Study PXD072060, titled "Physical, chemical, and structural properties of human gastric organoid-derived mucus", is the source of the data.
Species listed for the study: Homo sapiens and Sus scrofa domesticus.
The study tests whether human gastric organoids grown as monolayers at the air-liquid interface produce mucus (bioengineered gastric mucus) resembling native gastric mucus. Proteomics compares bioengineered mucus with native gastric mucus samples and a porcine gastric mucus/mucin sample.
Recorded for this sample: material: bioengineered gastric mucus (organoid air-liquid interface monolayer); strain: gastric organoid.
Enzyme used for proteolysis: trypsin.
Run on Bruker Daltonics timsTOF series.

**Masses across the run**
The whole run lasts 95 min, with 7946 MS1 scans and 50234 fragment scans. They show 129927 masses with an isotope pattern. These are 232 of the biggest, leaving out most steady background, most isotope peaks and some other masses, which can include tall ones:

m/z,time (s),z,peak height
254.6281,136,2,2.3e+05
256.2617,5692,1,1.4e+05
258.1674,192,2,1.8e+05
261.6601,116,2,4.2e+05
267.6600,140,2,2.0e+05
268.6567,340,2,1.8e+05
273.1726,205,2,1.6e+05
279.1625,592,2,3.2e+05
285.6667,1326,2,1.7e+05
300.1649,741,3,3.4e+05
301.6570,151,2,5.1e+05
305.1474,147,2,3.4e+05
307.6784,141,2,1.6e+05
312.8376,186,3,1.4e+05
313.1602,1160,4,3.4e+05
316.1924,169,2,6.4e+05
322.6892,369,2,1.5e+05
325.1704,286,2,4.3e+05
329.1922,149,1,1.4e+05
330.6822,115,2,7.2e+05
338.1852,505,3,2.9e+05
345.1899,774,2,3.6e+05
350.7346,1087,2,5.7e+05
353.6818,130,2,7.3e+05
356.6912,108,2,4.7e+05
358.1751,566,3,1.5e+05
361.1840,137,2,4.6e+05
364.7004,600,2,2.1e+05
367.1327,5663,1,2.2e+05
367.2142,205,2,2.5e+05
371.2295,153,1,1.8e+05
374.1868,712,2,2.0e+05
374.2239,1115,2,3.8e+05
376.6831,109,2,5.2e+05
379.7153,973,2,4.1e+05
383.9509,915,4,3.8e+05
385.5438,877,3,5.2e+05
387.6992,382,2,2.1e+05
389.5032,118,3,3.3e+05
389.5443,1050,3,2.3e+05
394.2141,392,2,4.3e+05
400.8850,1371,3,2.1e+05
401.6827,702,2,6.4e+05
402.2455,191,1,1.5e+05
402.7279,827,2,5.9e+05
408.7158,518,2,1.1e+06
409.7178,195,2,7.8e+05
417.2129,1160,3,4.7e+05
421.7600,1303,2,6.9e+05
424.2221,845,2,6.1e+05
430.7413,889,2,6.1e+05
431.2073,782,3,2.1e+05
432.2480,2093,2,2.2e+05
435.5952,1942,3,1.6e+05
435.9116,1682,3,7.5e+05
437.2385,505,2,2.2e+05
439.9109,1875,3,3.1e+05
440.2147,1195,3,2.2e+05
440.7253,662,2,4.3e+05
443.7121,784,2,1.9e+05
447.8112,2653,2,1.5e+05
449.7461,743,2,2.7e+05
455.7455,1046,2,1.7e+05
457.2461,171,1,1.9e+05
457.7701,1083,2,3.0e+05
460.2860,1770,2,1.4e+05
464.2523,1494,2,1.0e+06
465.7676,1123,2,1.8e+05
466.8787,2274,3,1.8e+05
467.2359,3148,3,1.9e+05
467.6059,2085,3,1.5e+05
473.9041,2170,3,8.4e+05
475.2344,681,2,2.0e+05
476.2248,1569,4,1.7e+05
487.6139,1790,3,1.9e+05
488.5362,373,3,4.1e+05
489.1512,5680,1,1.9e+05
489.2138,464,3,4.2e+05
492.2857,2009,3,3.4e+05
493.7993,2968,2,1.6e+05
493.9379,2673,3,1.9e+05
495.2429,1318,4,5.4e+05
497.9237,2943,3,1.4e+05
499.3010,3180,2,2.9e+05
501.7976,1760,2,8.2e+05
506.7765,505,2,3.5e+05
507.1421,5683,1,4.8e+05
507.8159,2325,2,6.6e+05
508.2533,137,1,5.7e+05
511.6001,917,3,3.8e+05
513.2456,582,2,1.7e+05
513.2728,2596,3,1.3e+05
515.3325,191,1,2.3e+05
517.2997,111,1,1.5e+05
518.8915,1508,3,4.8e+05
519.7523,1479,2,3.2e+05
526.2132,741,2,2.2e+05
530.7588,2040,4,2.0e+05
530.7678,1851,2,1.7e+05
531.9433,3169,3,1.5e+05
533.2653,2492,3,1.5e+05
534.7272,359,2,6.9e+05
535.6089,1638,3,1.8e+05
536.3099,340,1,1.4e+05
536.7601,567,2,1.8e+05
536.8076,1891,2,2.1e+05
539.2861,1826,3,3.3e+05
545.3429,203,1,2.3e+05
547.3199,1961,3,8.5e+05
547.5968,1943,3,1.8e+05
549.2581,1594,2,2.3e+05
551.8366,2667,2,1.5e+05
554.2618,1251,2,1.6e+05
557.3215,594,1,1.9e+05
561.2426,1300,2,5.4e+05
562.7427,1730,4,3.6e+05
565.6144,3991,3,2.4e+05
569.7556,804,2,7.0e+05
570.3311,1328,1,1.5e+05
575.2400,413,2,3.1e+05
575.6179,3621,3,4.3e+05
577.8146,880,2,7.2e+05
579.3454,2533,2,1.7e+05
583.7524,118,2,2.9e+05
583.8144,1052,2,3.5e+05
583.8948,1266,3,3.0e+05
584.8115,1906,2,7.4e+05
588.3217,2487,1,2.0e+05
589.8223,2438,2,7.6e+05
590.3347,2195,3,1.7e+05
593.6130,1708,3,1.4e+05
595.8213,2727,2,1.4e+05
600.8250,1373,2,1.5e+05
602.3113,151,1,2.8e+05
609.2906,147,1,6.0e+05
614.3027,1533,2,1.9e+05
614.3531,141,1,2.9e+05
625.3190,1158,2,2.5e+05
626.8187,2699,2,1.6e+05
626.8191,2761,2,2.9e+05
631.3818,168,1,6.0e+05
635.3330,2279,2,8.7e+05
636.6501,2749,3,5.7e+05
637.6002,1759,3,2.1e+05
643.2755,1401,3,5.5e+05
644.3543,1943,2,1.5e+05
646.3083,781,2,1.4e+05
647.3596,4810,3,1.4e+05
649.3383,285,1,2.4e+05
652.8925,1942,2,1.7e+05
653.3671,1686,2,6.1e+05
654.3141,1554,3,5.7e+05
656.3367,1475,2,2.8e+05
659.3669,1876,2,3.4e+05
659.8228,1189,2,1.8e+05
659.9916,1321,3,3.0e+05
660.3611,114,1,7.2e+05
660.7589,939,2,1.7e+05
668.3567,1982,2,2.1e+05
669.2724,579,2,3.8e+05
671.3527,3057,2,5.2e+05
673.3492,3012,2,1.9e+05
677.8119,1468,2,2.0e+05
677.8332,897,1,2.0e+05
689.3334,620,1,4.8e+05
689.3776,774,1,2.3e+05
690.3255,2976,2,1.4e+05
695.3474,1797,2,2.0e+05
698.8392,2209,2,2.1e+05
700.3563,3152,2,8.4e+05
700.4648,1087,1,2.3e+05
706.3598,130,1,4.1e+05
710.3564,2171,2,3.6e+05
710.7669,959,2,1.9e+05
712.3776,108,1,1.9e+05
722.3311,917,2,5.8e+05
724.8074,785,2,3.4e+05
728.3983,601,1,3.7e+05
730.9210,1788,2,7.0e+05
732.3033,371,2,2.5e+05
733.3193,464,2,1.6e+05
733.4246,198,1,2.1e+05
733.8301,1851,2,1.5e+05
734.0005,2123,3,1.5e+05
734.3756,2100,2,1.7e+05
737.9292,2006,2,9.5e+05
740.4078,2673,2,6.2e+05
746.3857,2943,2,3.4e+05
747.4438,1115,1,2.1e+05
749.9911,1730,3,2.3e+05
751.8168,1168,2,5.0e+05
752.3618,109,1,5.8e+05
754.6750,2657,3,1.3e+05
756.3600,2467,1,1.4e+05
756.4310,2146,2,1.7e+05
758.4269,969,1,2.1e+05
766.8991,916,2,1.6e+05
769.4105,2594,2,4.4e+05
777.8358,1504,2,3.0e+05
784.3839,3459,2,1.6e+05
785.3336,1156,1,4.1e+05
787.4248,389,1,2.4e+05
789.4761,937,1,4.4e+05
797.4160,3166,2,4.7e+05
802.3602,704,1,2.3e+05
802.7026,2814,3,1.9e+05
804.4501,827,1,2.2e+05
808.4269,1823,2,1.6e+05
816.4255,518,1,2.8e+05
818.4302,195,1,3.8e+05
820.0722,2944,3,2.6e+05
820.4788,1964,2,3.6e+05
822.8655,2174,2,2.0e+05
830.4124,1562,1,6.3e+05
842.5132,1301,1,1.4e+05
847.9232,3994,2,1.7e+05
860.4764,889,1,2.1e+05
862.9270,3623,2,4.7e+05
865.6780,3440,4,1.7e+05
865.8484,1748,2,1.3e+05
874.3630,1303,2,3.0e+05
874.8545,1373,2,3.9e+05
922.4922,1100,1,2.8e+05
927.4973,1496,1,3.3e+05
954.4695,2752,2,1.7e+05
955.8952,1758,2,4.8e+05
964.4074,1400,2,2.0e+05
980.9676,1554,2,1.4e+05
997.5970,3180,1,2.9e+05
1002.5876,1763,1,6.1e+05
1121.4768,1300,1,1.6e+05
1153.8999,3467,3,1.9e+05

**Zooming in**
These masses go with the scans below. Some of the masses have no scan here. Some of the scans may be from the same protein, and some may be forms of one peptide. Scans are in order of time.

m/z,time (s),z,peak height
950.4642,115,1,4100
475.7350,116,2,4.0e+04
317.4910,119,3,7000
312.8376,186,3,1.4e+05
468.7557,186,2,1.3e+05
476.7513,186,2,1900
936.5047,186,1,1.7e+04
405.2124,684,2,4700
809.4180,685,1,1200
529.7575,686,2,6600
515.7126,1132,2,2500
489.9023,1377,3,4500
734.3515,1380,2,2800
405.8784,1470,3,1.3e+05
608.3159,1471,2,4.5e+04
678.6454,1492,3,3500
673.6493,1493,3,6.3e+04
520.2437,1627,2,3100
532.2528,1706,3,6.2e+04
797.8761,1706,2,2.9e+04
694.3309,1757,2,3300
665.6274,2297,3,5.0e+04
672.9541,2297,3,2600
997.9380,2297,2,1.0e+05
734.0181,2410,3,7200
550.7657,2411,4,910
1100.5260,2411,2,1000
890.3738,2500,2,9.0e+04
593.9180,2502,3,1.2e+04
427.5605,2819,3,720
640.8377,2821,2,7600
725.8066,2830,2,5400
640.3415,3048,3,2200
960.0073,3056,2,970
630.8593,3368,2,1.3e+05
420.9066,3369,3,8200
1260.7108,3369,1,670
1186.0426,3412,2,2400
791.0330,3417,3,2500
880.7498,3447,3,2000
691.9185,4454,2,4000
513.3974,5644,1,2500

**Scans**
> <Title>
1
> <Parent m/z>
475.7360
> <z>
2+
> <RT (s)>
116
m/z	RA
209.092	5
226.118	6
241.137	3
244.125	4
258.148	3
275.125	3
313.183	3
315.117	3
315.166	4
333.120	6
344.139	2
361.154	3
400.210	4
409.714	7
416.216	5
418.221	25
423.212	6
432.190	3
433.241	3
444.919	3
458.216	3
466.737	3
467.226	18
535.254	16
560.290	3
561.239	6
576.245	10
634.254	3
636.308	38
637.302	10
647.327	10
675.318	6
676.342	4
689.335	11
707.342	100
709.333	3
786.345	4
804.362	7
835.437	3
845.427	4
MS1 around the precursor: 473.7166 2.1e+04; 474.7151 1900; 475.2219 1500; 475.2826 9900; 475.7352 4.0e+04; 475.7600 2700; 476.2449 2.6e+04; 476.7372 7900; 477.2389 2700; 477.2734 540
Plausible peptides:
* DKATC[+57.0215]VEK: high
From: Serotransferrin (TF, Q29443, Bos taurus), a common contaminant
Fragment assignments:
535.254	y4
636.308	y5
707.342	y6
835.437	y7
418.221	y7++
244.125	b2
315.166	b3
416.216	b4
576.245	b5
675.318	b6
804.362	b7
258.148	y2-H2O
689.335	y6-H2O
409.714	y7-NH3++
226.118	b2-H2O
786.345	b7-H2O
466.737	prec-H2O++
467.226	prec-NH3++
361.154	internal TC[+57.0215]V
432.190	internal ATC[+57.0215]V

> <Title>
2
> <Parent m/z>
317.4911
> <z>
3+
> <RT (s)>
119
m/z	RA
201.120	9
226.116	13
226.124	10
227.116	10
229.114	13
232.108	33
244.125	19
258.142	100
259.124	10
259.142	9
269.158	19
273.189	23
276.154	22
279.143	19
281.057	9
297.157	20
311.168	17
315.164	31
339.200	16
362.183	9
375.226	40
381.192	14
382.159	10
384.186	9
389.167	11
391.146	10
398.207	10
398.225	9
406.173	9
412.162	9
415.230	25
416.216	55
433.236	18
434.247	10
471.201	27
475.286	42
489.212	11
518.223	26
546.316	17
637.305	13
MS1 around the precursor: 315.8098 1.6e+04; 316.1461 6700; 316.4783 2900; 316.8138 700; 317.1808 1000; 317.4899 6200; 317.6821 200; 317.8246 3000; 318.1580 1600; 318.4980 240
Same neutral mass as scan 1, in a different charge state and at about the same time. Recurring here: that scan's b2, b3 and b4.
Plausible peptides:
* DKATC[+57.0215]VEK: fairly high
From: Serotransferrin (TF, Q29443, Bos taurus), a common contaminant
Fragment assignments:
276.154	y2
375.226	y3
244.125	b2
315.164	b3
416.216	b4
258.142	y2-H2O
259.124	y2-NH3
518.223	y4-NH3
226.116	b2-H2O
297.157	b3-H2O
398.207	b4-H2O

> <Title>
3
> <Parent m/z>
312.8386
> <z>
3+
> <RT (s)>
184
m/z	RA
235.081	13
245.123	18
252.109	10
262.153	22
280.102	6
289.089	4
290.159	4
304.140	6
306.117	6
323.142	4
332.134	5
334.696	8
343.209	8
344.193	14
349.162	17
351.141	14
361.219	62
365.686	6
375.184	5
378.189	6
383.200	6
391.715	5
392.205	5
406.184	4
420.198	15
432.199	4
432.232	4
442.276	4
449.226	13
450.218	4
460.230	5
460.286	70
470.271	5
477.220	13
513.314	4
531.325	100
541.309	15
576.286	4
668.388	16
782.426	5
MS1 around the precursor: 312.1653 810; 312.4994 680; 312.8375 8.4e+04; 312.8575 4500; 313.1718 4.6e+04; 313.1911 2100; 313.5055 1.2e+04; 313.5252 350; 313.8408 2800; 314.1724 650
Plausible peptides:
* GPNHAVVSR: high
From: Serotransferrin (TF, Q29443, Bos taurus), a common contaminant
Fragment assignments:
262.153	y2
361.219	y3
460.286	y4
531.325	y5
668.388	y6
334.696	y6++
782.426	y7
391.715	y7++
406.184	b4
477.220	b5
576.286	b6
245.123	y2-NH3
343.209	y3-H2O
344.193	y3-NH3
442.276	y4-H2O
513.314	y5-H2O
383.200	y7-NH3++
378.189	a4
449.226	a5
252.109	internal NH
349.162	internal PNH
420.198	internal PNHA

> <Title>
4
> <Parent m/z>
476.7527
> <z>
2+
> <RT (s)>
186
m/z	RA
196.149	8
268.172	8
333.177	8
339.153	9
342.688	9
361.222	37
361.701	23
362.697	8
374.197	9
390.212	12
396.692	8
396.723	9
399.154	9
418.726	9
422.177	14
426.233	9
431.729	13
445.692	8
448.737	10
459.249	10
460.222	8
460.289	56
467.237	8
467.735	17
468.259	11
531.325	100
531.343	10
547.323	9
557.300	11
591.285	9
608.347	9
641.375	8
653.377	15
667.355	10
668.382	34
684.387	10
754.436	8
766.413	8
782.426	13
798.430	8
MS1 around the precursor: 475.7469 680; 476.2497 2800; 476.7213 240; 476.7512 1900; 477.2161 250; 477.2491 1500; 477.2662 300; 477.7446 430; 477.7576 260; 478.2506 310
Compared with scan 3, this peptide measures about 16.00 Da heavier. Shared peaks include scan 3's y3, y4, y5, y6 and y7. Shifted by that mass: scan 3's b4 to 422.177.
Plausible peptides:
* GP[+15.9949]NHAVVSR: low
* GPNH[+15.9949]AVVSR: very low
From: Serotransferrin (TF, Q29443, Bos taurus), a common contaminant, if the peptide is right
Fragment assignments under the best match:
361.222	y3
460.289	y4
531.325	y5
668.382	y6
782.426	y7
422.177	b4

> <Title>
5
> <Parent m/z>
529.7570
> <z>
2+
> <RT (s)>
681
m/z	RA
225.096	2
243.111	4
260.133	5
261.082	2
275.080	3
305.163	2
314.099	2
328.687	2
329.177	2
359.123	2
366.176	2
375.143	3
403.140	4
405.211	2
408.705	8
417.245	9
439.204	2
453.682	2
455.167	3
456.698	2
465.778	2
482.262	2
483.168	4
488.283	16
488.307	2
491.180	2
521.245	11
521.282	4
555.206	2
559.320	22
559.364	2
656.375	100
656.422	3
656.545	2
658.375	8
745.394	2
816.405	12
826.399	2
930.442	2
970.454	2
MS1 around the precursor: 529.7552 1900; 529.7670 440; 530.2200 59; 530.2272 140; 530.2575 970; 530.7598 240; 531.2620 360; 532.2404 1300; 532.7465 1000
Plausible peptides:
* AGNC[+57.0215]PAALER: high
From: Mucin-6 (MUC6, Q6W4X9)
Fragment assignments:
417.245	y3
488.283	y4
559.320	y5
656.375	y6
328.687	y6++
816.405	y7
408.705	y7++
930.442	y8
243.111	b3
403.140	b4
970.454	y9-NH3
225.096	b3-H2O
483.168	b5-NH3
375.143	a4
521.245	prec-NH3++
275.080	internal NC[+57.0215]
482.262	internal PAALE

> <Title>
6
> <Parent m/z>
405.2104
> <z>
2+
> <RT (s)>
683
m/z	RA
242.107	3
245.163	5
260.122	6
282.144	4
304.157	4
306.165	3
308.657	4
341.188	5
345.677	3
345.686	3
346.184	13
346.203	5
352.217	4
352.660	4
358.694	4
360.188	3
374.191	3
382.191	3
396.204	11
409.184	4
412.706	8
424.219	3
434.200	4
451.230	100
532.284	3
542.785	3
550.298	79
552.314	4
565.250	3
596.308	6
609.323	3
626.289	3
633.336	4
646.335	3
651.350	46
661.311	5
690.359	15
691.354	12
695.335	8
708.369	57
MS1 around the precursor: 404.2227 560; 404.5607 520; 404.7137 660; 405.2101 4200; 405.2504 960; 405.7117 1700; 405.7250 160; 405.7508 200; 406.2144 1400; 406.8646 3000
Plausible peptides:
* TGTVFER: high
From: Mucin-6 (MUC6, Q6W4X9)
Fragment assignments:
304.157	y2
451.230	y3
550.298	y4
651.350	y5
708.369	y6
260.122	b3
434.200	y3-NH3
532.284	y4-H2O
633.336	y5-H2O
690.359	y6-H2O
691.354	y6-NH3
345.686	y6-H2O++
341.188	b4-H2O
396.204	prec-H2O++

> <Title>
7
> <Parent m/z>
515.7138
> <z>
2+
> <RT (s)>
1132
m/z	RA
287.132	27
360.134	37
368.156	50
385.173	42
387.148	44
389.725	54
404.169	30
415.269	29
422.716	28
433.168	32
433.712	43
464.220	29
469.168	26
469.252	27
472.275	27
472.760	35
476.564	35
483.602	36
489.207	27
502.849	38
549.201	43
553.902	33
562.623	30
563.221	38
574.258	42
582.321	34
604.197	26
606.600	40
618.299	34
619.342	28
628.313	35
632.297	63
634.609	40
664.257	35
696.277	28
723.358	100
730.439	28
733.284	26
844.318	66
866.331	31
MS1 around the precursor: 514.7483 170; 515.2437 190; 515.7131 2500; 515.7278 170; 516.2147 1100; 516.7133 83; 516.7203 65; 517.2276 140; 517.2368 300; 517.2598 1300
Plausible peptides:
* SVTDC[+57.0215]TSNF: medium
From: Serotransferrin (TF, Q29443, Bos taurus), a common contaminant, if the peptide is right
Fragment assignments:
844.318	y7
563.221	b5
664.257	b6
385.173	b4-H2O
733.284	b7-H2O

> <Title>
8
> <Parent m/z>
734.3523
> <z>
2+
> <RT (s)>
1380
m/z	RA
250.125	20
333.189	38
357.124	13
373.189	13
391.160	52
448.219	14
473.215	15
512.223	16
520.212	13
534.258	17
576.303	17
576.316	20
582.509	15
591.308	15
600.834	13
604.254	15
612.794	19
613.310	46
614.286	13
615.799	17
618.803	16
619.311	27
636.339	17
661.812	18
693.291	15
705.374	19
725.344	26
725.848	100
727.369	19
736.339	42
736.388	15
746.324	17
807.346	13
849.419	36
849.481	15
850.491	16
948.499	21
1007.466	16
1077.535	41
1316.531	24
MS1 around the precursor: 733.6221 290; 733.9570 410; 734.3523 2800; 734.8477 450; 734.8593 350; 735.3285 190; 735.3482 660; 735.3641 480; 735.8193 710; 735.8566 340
Plausible peptides:
* ENFEVLC[+57.0215]KDGTR: high
From: Serotransferrin (TF, Q29443, Bos taurus), a common contaminant
Fragment assignments:
333.189	y3
448.219	y4
576.316	y5
736.339	y6
849.419	y7
948.499	y8
1077.535	y9
612.794	y10++
391.160	b3
520.212	b4
725.344	prec-H2O++
725.848	prec-NH3++
373.189	internal VLC[+57.0215]

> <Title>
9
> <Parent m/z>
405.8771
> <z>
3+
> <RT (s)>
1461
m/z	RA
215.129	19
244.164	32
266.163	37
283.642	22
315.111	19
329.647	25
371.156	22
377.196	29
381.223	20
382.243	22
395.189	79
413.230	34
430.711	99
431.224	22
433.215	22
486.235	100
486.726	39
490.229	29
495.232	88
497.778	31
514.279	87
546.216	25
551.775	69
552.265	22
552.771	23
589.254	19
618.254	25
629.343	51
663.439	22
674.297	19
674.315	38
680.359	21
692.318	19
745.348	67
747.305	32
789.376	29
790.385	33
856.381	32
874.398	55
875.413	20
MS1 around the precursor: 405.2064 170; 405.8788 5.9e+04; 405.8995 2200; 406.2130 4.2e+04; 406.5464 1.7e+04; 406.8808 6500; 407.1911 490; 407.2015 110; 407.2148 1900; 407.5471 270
Plausible peptides:
* LLEAC[+57.0215]TFHKP: high
From: Serotransferrin (TF, Q29443, Bos taurus), a common contaminant
Fragment assignments:
244.164	y2
381.223	y3
629.343	y5
789.376	y6
395.189	y6++
430.711	y7++
495.232	y8++
551.775	y9++
486.726	b8++
413.230	internal FHK
514.279	internal TFHK
546.216	internal C[+57.0215]TFH

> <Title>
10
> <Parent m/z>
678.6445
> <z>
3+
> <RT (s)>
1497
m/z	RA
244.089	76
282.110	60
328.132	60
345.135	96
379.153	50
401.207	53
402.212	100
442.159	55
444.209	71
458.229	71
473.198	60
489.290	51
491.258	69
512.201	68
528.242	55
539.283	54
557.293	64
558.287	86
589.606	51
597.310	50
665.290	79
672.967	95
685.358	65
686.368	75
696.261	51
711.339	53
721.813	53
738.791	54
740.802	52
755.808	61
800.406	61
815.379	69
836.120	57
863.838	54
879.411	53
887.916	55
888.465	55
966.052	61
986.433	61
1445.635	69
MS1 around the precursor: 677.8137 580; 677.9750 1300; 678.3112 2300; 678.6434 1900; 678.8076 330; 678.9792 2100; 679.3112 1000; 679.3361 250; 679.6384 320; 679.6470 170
Plausible peptides:
* DQTVIQNTDGNNNEAW[+15.9949]AK: very low
From: Serotransferrin (TF, Q29443, Bos taurus), a common contaminant, if the peptide is right
Fragment assignments:
491.258	y4
244.089	b2
345.135	b3
444.209	b4
557.293	b5
685.358	b6
402.212	y3-H2O
473.198	y8-NH3++
539.283	b5-H2O
672.967	prec-NH3+++

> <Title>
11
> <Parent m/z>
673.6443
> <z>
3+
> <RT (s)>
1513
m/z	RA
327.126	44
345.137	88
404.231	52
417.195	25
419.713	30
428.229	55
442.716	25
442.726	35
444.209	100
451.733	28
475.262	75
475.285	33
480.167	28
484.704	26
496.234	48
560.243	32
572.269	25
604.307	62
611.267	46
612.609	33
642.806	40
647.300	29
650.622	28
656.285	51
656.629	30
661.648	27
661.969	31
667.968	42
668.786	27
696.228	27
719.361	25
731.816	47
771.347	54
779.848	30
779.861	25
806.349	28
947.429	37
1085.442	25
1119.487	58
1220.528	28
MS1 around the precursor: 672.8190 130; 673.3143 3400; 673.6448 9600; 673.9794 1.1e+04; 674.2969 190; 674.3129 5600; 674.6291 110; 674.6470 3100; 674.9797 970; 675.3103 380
Plausible peptides:
* DQTVIQNTDGNNN[+0.9840]EAWAK: low
* DQTVIQNTDGNN[+0.9840]NEAWAK: very low
* DQTVIQNTDGN[+0.9840]NNEAWAK: very low
From: Serotransferrin (TF, Q29443, Bos taurus), a common contaminant
Fragment assignments under the best match:
404.231	y3
475.262	y4
604.307	y5
417.195	y7++
947.429	y8
1119.487	y10
560.243	y10++
1220.528	y11
731.816	y13++
345.137	b3
444.209	b4
779.848	y14-NH3++
327.126	b3-H2O
667.968	prec-NH3+++

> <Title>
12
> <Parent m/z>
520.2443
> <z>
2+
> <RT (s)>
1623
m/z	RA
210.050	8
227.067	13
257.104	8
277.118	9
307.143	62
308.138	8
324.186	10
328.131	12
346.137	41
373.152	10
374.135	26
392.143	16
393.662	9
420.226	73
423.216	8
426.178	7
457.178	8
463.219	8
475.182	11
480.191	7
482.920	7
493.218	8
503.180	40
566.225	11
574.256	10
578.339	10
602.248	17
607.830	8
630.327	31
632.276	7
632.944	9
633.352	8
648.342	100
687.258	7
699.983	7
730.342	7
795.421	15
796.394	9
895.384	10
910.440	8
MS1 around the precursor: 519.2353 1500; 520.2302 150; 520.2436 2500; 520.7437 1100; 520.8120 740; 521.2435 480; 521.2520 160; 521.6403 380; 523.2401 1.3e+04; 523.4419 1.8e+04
Plausible peptides:
* EN[+0.9840]FEVLC[+57.0215]K: high
From: Serotransferrin (TF, Q29443, Bos taurus), a common contaminant
Fragment assignments:
307.143	y2
420.226	y3
648.342	y5
795.421	y6
910.440	y7
392.143	b3
630.327	y5-H2O
227.067	b2-H2O
374.135	b3-H2O
503.180	b4-H2O
602.248	b5-H2O
277.118	internal FE

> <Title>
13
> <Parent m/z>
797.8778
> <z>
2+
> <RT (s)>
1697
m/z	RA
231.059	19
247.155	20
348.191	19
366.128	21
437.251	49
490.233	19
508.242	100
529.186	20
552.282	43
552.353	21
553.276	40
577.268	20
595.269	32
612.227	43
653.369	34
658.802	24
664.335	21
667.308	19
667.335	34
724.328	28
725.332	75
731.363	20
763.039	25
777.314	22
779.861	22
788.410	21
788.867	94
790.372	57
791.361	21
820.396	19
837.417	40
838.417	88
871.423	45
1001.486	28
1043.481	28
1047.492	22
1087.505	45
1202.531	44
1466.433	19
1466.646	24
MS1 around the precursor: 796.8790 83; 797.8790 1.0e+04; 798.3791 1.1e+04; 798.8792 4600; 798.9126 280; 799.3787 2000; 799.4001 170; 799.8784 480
Plausible peptides:
* KTYDSYLGDDYVR: high
From: Serotransferrin (TF, Q29443, Bos taurus), a common contaminant
Fragment assignments:
437.251	y3
552.282	y4
667.308	y5
724.328	y6
837.417	y7
1087.505	y9
1202.531	y10
1466.646	y12
508.242	b4
595.269	b5
871.423	b7
1043.481	b9
820.396	y7-NH3
490.233	b4-H2O
577.268	b5-H2O
788.867	prec-H2O++
366.128	internal YDS

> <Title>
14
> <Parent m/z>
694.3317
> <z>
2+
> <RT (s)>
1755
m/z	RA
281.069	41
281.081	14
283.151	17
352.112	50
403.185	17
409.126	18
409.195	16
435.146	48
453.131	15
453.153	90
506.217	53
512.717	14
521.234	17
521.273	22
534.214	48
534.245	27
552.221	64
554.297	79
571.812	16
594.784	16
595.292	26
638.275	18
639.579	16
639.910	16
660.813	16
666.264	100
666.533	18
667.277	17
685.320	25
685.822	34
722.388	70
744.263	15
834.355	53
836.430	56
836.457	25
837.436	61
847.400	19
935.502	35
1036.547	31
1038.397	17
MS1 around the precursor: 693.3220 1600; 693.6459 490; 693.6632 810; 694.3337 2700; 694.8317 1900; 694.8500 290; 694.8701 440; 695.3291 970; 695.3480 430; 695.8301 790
Plausible peptides:
* C[+39.9949]HATVNPAPFYK: medium
From: Mucin-6 (MUC6, Q6W4X9), if the peptide is right
Fragment assignments:
554.297	y4
722.388	y6
836.430	y7
935.502	y8
1036.547	y9
281.069	b2
352.112	b3
453.153	b4
552.221	b5
666.264	b6
834.355	b8
435.146	b4-H2O
534.214	b5-H2O
638.275	a6
685.320	prec-H2O++
685.822	prec-NH3++

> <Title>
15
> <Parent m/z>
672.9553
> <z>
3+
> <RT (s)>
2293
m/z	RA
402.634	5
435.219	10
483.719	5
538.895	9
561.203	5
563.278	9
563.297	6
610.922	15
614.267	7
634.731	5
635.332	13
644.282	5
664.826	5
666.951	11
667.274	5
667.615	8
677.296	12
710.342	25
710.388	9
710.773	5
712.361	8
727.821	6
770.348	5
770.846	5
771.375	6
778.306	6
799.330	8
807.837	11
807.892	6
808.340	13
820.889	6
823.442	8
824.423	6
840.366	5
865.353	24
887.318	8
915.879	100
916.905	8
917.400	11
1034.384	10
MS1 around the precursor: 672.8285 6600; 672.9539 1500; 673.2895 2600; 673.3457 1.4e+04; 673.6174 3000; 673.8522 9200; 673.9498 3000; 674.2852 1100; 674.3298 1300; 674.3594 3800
Plausible peptides: unknown

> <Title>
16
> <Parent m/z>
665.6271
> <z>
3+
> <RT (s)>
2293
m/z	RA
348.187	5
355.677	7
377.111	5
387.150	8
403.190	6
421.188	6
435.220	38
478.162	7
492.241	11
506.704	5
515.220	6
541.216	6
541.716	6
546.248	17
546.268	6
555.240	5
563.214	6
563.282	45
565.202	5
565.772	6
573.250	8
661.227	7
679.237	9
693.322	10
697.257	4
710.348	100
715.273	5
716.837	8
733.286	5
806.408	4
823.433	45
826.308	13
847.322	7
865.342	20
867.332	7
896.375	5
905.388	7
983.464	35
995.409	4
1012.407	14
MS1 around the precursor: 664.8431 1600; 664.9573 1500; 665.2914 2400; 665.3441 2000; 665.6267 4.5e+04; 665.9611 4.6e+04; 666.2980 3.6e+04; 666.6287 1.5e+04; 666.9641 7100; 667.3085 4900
Plausible peptides:
* SVTDC[+57.0215]TSNFC[+57.0215]LFQSNSK: high
From: Serotransferrin (TF, Q29443, Bos taurus), a common contaminant
Fragment assignments:
348.187	y3
435.220	y4
563.282	y5
710.348	y6
355.677	y6++
823.433	y7
983.464	y8
492.241	y8++
565.772	y9++
716.837	y12++
403.190	b4
563.214	b5
865.342	b8
1012.407	b9
546.248	y5-NH3
693.322	y6-NH3
806.408	y7-NH3
896.375	y15-NH3++
733.286	b7-H2O
847.322	b8-H2O
377.111	internal TDC[+57.0215]
478.162	internal TDC[+57.0215]T

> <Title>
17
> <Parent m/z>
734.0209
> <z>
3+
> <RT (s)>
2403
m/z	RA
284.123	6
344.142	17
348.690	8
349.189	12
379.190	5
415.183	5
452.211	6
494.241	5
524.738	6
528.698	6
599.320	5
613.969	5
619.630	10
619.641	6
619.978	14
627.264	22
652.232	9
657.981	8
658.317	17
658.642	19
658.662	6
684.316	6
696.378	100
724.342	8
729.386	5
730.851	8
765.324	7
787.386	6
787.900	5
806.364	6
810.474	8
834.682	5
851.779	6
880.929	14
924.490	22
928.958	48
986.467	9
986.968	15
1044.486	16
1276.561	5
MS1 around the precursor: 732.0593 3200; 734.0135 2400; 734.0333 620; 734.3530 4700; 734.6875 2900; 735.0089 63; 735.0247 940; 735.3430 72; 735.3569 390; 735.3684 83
Plausible peptides:
* LDDPGEIC[+57.0215]TFQDIPSTHVR: fairly high
From: Mucin-6 (MUC6, Q6W4X9)
Fragment assignments:
599.320	y5
696.378	y6
348.690	y6++
924.490	y8
730.851	y12++
787.386	y13++
928.958	y16++
986.467	y17++
657.981	y17+++
344.142	b3
627.264	b6
1276.561	b11
284.123	internal PGE
658.317	y17+++ isotope
986.968	y17++ isotope

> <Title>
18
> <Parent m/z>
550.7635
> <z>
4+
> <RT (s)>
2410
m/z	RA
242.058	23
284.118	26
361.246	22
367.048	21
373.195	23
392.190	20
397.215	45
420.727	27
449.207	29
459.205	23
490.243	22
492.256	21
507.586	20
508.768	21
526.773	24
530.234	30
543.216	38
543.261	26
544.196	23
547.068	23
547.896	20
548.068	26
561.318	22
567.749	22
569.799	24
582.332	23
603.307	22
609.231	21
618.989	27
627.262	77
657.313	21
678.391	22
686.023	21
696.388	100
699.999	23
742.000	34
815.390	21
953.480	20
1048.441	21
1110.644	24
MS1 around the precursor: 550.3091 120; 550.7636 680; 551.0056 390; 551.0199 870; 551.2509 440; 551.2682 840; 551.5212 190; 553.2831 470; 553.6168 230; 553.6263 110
Plausible peptides:
* LDDPGEIC[+57.0215]TFQDIPSTHVR: low
From: Mucin-6 (MUC6, Q6W4X9), if the peptide is right
Fragment assignments:
696.388	y6
526.773	y9++
627.262	b6

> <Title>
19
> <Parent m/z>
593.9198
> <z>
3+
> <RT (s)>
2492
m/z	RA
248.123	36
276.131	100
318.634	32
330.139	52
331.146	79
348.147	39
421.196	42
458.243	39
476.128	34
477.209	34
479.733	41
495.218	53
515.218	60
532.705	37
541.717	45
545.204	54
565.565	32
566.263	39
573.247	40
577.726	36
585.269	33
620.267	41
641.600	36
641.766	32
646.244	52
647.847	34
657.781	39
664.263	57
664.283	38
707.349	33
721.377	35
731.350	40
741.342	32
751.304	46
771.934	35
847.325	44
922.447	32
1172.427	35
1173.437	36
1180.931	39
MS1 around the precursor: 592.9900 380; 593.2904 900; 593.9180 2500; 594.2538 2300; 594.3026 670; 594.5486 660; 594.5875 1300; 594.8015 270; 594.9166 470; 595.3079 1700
Plausible peptides:
* SVTDC[+57.0215]TSNFC[+57.0215]LFQSN: fairly high
From: Serotransferrin (TF, Q29443, Bos taurus), a common contaminant
Fragment assignments:
348.147	y3
495.218	y4
664.263	b6
751.304	b7
1172.427	b10
330.139	y3-H2O
477.209	y4-H2O
545.204	b5-H2O
646.244	b6-H2O
847.325	b8-H2O
1173.437	b10 isotope

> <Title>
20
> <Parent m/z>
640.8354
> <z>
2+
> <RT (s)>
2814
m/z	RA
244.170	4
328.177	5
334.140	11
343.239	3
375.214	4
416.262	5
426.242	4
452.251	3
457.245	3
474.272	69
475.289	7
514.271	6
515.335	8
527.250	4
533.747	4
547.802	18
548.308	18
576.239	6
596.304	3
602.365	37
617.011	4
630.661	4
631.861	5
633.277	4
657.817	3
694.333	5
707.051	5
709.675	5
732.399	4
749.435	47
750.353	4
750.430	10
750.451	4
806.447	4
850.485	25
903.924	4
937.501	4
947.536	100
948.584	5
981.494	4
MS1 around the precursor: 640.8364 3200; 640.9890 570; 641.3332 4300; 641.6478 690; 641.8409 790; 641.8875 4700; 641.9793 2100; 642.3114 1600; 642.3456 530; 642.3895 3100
Plausible peptides:
* DAFPTFSVQLR: high
From: Mucin-6 (MUC6, Q6W4X9)
Fragment assignments:
416.262	y3
515.335	y4
602.365	y5
749.435	y6
375.214	y6++
850.485	y7
947.536	y8
474.272	y8++
547.802	y9++
334.140	b3
732.399	y6-NH3
548.308	y9++ isotope

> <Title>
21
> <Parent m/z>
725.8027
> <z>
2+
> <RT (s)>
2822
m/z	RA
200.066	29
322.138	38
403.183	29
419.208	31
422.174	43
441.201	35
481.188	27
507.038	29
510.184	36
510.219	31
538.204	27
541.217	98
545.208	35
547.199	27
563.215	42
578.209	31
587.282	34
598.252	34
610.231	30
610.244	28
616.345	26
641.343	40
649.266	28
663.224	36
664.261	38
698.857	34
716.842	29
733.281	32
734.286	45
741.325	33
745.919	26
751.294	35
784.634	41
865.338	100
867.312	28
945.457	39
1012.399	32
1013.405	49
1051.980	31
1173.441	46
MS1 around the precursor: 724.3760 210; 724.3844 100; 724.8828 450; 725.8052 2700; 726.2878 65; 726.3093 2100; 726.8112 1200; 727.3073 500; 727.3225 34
Relative to scan 16, the neutral mass is about 544.27 Da lighter. Shared peaks include scan 16's b4, b5, b8 and b9.
Plausible peptides:
* SVTDC[+57.0215]TSNFC[+57.0215]LF: high
From: Serotransferrin (TF, Q29443, Bos taurus), a common contaminant
Fragment assignments:
403.183	b4
563.215	b5
664.261	b6
751.294	b7
865.338	b8
1012.399	b9
545.208	b5-H2O
733.281	b7-H2O

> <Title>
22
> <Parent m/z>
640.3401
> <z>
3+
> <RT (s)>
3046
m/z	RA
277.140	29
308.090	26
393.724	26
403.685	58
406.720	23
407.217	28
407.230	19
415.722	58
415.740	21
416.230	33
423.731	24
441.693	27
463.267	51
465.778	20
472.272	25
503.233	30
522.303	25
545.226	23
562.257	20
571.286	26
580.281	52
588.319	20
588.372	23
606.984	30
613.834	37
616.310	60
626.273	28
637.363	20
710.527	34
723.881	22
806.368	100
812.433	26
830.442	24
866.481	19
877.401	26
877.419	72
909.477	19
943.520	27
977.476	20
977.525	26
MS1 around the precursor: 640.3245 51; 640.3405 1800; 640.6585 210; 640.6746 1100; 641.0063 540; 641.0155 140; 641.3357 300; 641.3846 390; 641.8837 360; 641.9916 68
Plausible peptides:
* IC[+57.0215]TQLLTLVAPEC[+57.0215]SVSK: fairly high
From: Mucin-6 (MUC6, Q6W4X9)
Fragment assignments:
580.281	y5
806.368	y7
403.685	y7++
877.401	y8
503.233	b4
616.310	b5
830.442	b7
943.520	b8
562.257	y5-H2O
812.433	b7-H2O
588.319	a5

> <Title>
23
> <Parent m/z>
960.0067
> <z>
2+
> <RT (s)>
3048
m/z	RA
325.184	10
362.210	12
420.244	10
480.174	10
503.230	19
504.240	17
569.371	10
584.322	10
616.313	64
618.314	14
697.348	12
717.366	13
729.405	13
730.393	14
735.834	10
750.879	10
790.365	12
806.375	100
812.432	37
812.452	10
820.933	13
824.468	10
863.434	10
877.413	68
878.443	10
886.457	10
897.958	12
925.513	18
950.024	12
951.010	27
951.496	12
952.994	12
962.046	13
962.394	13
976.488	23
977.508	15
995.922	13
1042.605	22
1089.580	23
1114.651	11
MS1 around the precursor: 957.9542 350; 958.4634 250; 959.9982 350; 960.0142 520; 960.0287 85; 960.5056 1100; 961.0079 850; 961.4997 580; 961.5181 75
Same neutral mass as scan 22, at another charge and at about the same time. The peaks in common include scan 22's b4, b5, y7 and y8.
Plausible peptides:
* IC[+57.0215]TQLLTLVAPEC[+57.0215]SVSK: high
From: Mucin-6 (MUC6, Q6W4X9)
Fragment assignments:
420.244	y4
806.375	y7
877.413	y8
976.488	y9
1089.580	y10
503.230	b4
616.313	b5
729.405	b6
1042.605	b9
812.432	b7-H2O
925.513	b8-H2O
951.010	prec-H2O++
951.496	prec-NH3++

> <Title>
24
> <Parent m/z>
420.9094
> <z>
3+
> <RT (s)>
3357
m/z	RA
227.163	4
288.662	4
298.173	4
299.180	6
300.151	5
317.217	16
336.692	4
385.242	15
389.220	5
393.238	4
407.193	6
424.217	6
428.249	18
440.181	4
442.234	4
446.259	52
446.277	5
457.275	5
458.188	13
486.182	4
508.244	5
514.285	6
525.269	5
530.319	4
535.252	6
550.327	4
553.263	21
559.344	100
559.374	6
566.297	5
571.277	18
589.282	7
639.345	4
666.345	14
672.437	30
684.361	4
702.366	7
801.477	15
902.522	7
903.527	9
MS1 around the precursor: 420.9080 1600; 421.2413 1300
Plausible peptides:
* GSTLTELLEGLK: high
From: Serpin domain-containing protein (LOC100156325, A0A287BH21, Sus scrofa)
Fragment assignments:
317.217	y3
446.259	y4
559.344	y5
672.437	y6
801.477	y7
902.522	y8
589.282	b6
702.366	b7
428.249	y4-H2O
442.234	b5-H2O
571.277	b6-H2O
684.361	b7-H2O

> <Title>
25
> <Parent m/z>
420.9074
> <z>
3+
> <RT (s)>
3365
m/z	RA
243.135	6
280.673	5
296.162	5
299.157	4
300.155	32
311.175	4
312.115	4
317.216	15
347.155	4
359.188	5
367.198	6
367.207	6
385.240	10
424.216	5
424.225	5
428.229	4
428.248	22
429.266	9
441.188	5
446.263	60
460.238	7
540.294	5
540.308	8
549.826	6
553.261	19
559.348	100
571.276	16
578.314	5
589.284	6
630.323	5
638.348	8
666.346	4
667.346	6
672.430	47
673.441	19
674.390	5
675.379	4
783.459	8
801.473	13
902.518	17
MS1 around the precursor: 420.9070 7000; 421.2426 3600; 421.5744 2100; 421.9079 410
The same precursor as scan 24 and at about the same time. Recurring here: scan 24's b6, y3, y4, y5, y6, y7 and y8.
Plausible peptides:
* GSTLTELLEGLK: high
From: Serpin domain-containing protein (LOC100156325, A0A287BH21, Sus scrofa)
Fragment assignments:
317.216	y3
446.263	y4
559.348	y5
672.430	y6
801.473	y7
902.518	y8
359.188	b4
460.238	b5
589.284	b6
428.248	y4-H2O
783.459	y7-H2O
549.826	y10-H2O++
571.276	b6-H2O
243.135	internal EL
300.155	internal LEG

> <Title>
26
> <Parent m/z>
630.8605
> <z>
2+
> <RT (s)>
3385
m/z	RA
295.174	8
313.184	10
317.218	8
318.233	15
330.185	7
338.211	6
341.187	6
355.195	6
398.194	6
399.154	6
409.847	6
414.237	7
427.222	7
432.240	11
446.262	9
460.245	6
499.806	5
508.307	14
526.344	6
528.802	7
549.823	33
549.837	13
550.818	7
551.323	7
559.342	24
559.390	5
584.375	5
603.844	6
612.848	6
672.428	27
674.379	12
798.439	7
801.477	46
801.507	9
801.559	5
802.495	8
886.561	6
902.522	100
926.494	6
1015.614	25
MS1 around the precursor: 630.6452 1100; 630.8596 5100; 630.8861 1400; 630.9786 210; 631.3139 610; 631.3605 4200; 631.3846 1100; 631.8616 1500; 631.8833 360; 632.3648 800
Same neutral mass as scan 24, at another charge and at about the same time. Recurring here: that scan's y3, y4, y5, y6, y7 and y8.
Plausible peptides:
* GSTLTELLEGLK: high
From: Serpin domain-containing protein (LOC100156325, A0A287BH21, Sus scrofa)
Fragment assignments:
317.218	y3
446.262	y4
559.342	y5
672.428	y6
801.477	y7
902.522	y8
1015.614	y9
508.307	y9++
460.245	b5
549.823	y10-H2O++
341.187	b4-H2O
926.494	b9-H2O

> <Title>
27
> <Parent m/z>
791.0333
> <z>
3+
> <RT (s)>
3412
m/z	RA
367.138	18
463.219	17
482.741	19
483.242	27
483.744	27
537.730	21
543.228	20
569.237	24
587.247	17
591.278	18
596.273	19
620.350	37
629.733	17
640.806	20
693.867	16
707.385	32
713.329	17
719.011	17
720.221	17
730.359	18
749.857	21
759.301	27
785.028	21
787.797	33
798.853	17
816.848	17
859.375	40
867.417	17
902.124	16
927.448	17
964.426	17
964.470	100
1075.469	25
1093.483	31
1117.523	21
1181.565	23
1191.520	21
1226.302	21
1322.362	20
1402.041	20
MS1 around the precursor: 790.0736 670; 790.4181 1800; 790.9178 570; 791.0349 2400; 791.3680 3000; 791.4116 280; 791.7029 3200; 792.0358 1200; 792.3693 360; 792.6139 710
Plausible peptides:
* ESPLC[+57.0215]GDVSFVTDPC[+57.0215]SLNAFR: fairly high
From: Mucin-6 (MUC6, Q6W4X9)
Fragment assignments:
620.350	y5
707.385	y6
867.417	y7
964.470	y8
482.741	y8++
587.247	b5
759.301	b7
1191.520	b11
964.426	y17-NH3++
569.237	b5-H2O
785.028	prec-H2O+++
463.219	internal FVTD
543.228	internal PLC[+57.0215]GD

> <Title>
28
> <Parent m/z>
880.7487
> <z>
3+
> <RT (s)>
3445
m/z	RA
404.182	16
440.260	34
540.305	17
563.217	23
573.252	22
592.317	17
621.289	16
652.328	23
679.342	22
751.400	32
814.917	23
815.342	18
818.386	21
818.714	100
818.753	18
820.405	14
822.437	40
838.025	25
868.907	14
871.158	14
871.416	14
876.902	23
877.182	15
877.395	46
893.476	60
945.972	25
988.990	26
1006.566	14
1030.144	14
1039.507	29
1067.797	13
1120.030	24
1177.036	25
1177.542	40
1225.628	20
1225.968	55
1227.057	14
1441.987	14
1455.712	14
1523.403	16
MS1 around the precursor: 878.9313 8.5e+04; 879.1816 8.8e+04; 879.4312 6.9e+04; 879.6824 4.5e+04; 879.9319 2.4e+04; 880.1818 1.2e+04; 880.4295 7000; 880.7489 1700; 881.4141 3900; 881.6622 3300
Plausible peptides:
* SVTDC[+57.0215]TSNFC[+57.0215]LFQ[+0.9840]SNSKDLLFR: very low
* SVTDC[+57.0215]TSNFC[+57.0215]LFQSN[+0.9840]SKDLLFR: very low
* SVTDC[+57.0215]TSN[+0.9840]FC[+57.0215]LFQSNSKDLLFR: very low
From: Serotransferrin (TF, Q29443, Bos taurus), a common contaminant, if the peptide is right
Fragment assignments under the best match:
540.305	y9++
814.917	y13++
988.990	y16++
1039.507	y17++
1177.036	y19++
818.714	y20+++
563.217	b5
1177.542	y19++ isotope

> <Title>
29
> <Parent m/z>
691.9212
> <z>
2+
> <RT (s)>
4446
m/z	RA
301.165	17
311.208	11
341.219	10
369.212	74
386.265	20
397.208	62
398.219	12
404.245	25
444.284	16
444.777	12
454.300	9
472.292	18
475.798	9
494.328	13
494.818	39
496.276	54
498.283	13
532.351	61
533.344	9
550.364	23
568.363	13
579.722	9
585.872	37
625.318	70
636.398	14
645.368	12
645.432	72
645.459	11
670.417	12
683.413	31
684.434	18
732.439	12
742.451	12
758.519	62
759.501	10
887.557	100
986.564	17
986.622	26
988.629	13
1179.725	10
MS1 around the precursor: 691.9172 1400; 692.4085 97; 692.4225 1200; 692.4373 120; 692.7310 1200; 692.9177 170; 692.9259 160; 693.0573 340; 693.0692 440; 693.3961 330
Plausible peptides:
* EPVAVELKSLLGK: low
From: Phosphoglycerate kinase 1 (PGK1, P00558), if the peptide is right
Fragment assignments:
645.432	y6
758.519	y7
887.557	y8
444.284	y8++
986.622	y9
397.208	b4
496.276	b5
625.318	b6
369.212	a4
683.413	prec-NH3++

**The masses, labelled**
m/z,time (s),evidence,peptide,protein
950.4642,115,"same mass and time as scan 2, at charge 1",DKATC[+57.0215]VEK,"TF of Bos taurus, a contaminant"
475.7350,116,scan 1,DKATC[+57.0215]VEK,"TF of Bos taurus, a contaminant"
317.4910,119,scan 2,DKATC[+57.0215]VEK,"TF of Bos taurus, a contaminant"
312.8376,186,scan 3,GPNHAVVSR,"TF of Bos taurus, a contaminant"
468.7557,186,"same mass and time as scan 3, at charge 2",GPNHAVVSR,"TF of Bos taurus, a contaminant"
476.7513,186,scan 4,GP[+15.9949]NHAVVSR (uncertain),"TF of Bos taurus, a contaminant, if the peptide is right"
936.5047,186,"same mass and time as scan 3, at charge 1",GPNHAVVSR,"TF of Bos taurus, a contaminant"
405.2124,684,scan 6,TGTVFER,MUC6
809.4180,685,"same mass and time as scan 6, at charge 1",TGTVFER,MUC6
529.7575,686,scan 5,AGNC[+57.0215]PAALER,MUC6
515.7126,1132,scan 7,SVTDC[+57.0215]TSNF (uncertain),"TF of Bos taurus, a contaminant, if the peptide is right"
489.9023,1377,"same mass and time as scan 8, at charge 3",ENFEVLC[+57.0215]KDGTR,"TF of Bos taurus, a contaminant"
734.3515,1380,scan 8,ENFEVLC[+57.0215]KDGTR,"TF of Bos taurus, a contaminant"
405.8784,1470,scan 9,LLEAC[+57.0215]TFHKP,"TF of Bos taurus, a contaminant"
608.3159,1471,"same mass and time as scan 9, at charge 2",LLEAC[+57.0215]TFHKP,"TF of Bos taurus, a contaminant"
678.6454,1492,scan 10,DQTVIQNTDGNNNEAW[+15.9949]AK (only a guess),"TF of Bos taurus, a contaminant, if the peptide is right"
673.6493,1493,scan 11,DQTVIQNTDGNNN[+0.9840]EAWAK (site uncertain),"TF of Bos taurus, a contaminant"
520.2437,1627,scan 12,EN[+0.9840]FEVLC[+57.0215]K,"TF of Bos taurus, a contaminant"
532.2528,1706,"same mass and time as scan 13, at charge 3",KTYDSYLGDDYVR,"TF of Bos taurus, a contaminant"
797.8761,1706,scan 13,KTYDSYLGDDYVR,"TF of Bos taurus, a contaminant"
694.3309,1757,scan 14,C[+39.9949]HATVNPAPFYK (uncertain),"MUC6, if the peptide is right"
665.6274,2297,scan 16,SVTDC[+57.0215]TSNFC[+57.0215]LFQSNSK,"TF of Bos taurus, a contaminant"
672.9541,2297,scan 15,not assigned,-
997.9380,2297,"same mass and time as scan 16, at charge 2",SVTDC[+57.0215]TSNFC[+57.0215]LFQSNSK,"TF of Bos taurus, a contaminant"
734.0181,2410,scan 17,LDDPGEIC[+57.0215]TFQDIPSTHVR,MUC6
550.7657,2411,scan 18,LDDPGEIC[+57.0215]TFQDIPSTHVR (uncertain),"MUC6, if the peptide is right"
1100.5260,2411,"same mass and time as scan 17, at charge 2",LDDPGEIC[+57.0215]TFQDIPSTHVR,MUC6
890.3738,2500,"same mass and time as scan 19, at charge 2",SVTDC[+57.0215]TSNFC[+57.0215]LFQSN,"TF of Bos taurus, a contaminant"
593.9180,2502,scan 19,SVTDC[+57.0215]TSNFC[+57.0215]LFQSN,"TF of Bos taurus, a contaminant"
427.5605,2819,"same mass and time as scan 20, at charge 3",DAFPTFSVQLR,MUC6
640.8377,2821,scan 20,DAFPTFSVQLR,MUC6
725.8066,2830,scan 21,SVTDC[+57.0215]TSNFC[+57.0215]LF,"TF of Bos taurus, a contaminant"
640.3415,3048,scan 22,IC[+57.0215]TQLLTLVAPEC[+57.0215]SVSK,MUC6
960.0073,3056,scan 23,IC[+57.0215]TQLLTLVAPEC[+57.0215]SVSK,MUC6
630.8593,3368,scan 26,GSTLTELLEGLK,Serpin domain-containing protein (A0A287BH21)
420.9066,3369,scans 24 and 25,GSTLTELLEGLK,Serpin domain-containing protein (A0A287BH21)
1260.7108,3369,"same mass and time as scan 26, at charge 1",GSTLTELLEGLK,Serpin domain-containing protein (A0A287BH21)
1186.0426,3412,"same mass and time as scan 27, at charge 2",ESPLC[+57.0215]GDVSFVTDPC[+57.0215]SLNAFR,MUC6
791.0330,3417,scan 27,ESPLC[+57.0215]GDVSFVTDPC[+57.0215]SLNAFR,MUC6
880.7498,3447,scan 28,SVTDC[+57.0215]TSNFC[+57.0215]LFQ[+0.9840]SNSKDLLFR (only a guess),"TF of Bos taurus, a contaminant, if the peptide is right"
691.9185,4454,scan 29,EPVAVELKSLLGK (only a guess),"PGK1, if the peptide is right"
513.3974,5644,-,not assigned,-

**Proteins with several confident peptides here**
- Scans 1, 2, 3, 8, 9, 11, 12, 13, 16, 19 and 21: 10 peptides of Serotransferrin (TF, Q29443, Bos taurus), a common contaminant. These scans cover residues 561-578, 583-594, 608-616, 618-625, 637-653, 670-682 and 695-704 of its 704 residues. Scans 4, 7, 10 and 28 may belong here too.
- Scans 5, 6, 17, 20, 22, 23 and 27: 6 peptides of Mucin-6 (MUC6, Q6W4X9). These scans cover residues 77-87, 206-224, 231-247, 564-573, 598-604 and 1033-1053 of its 2439 residues. Scans 14 and 18 may belong here too.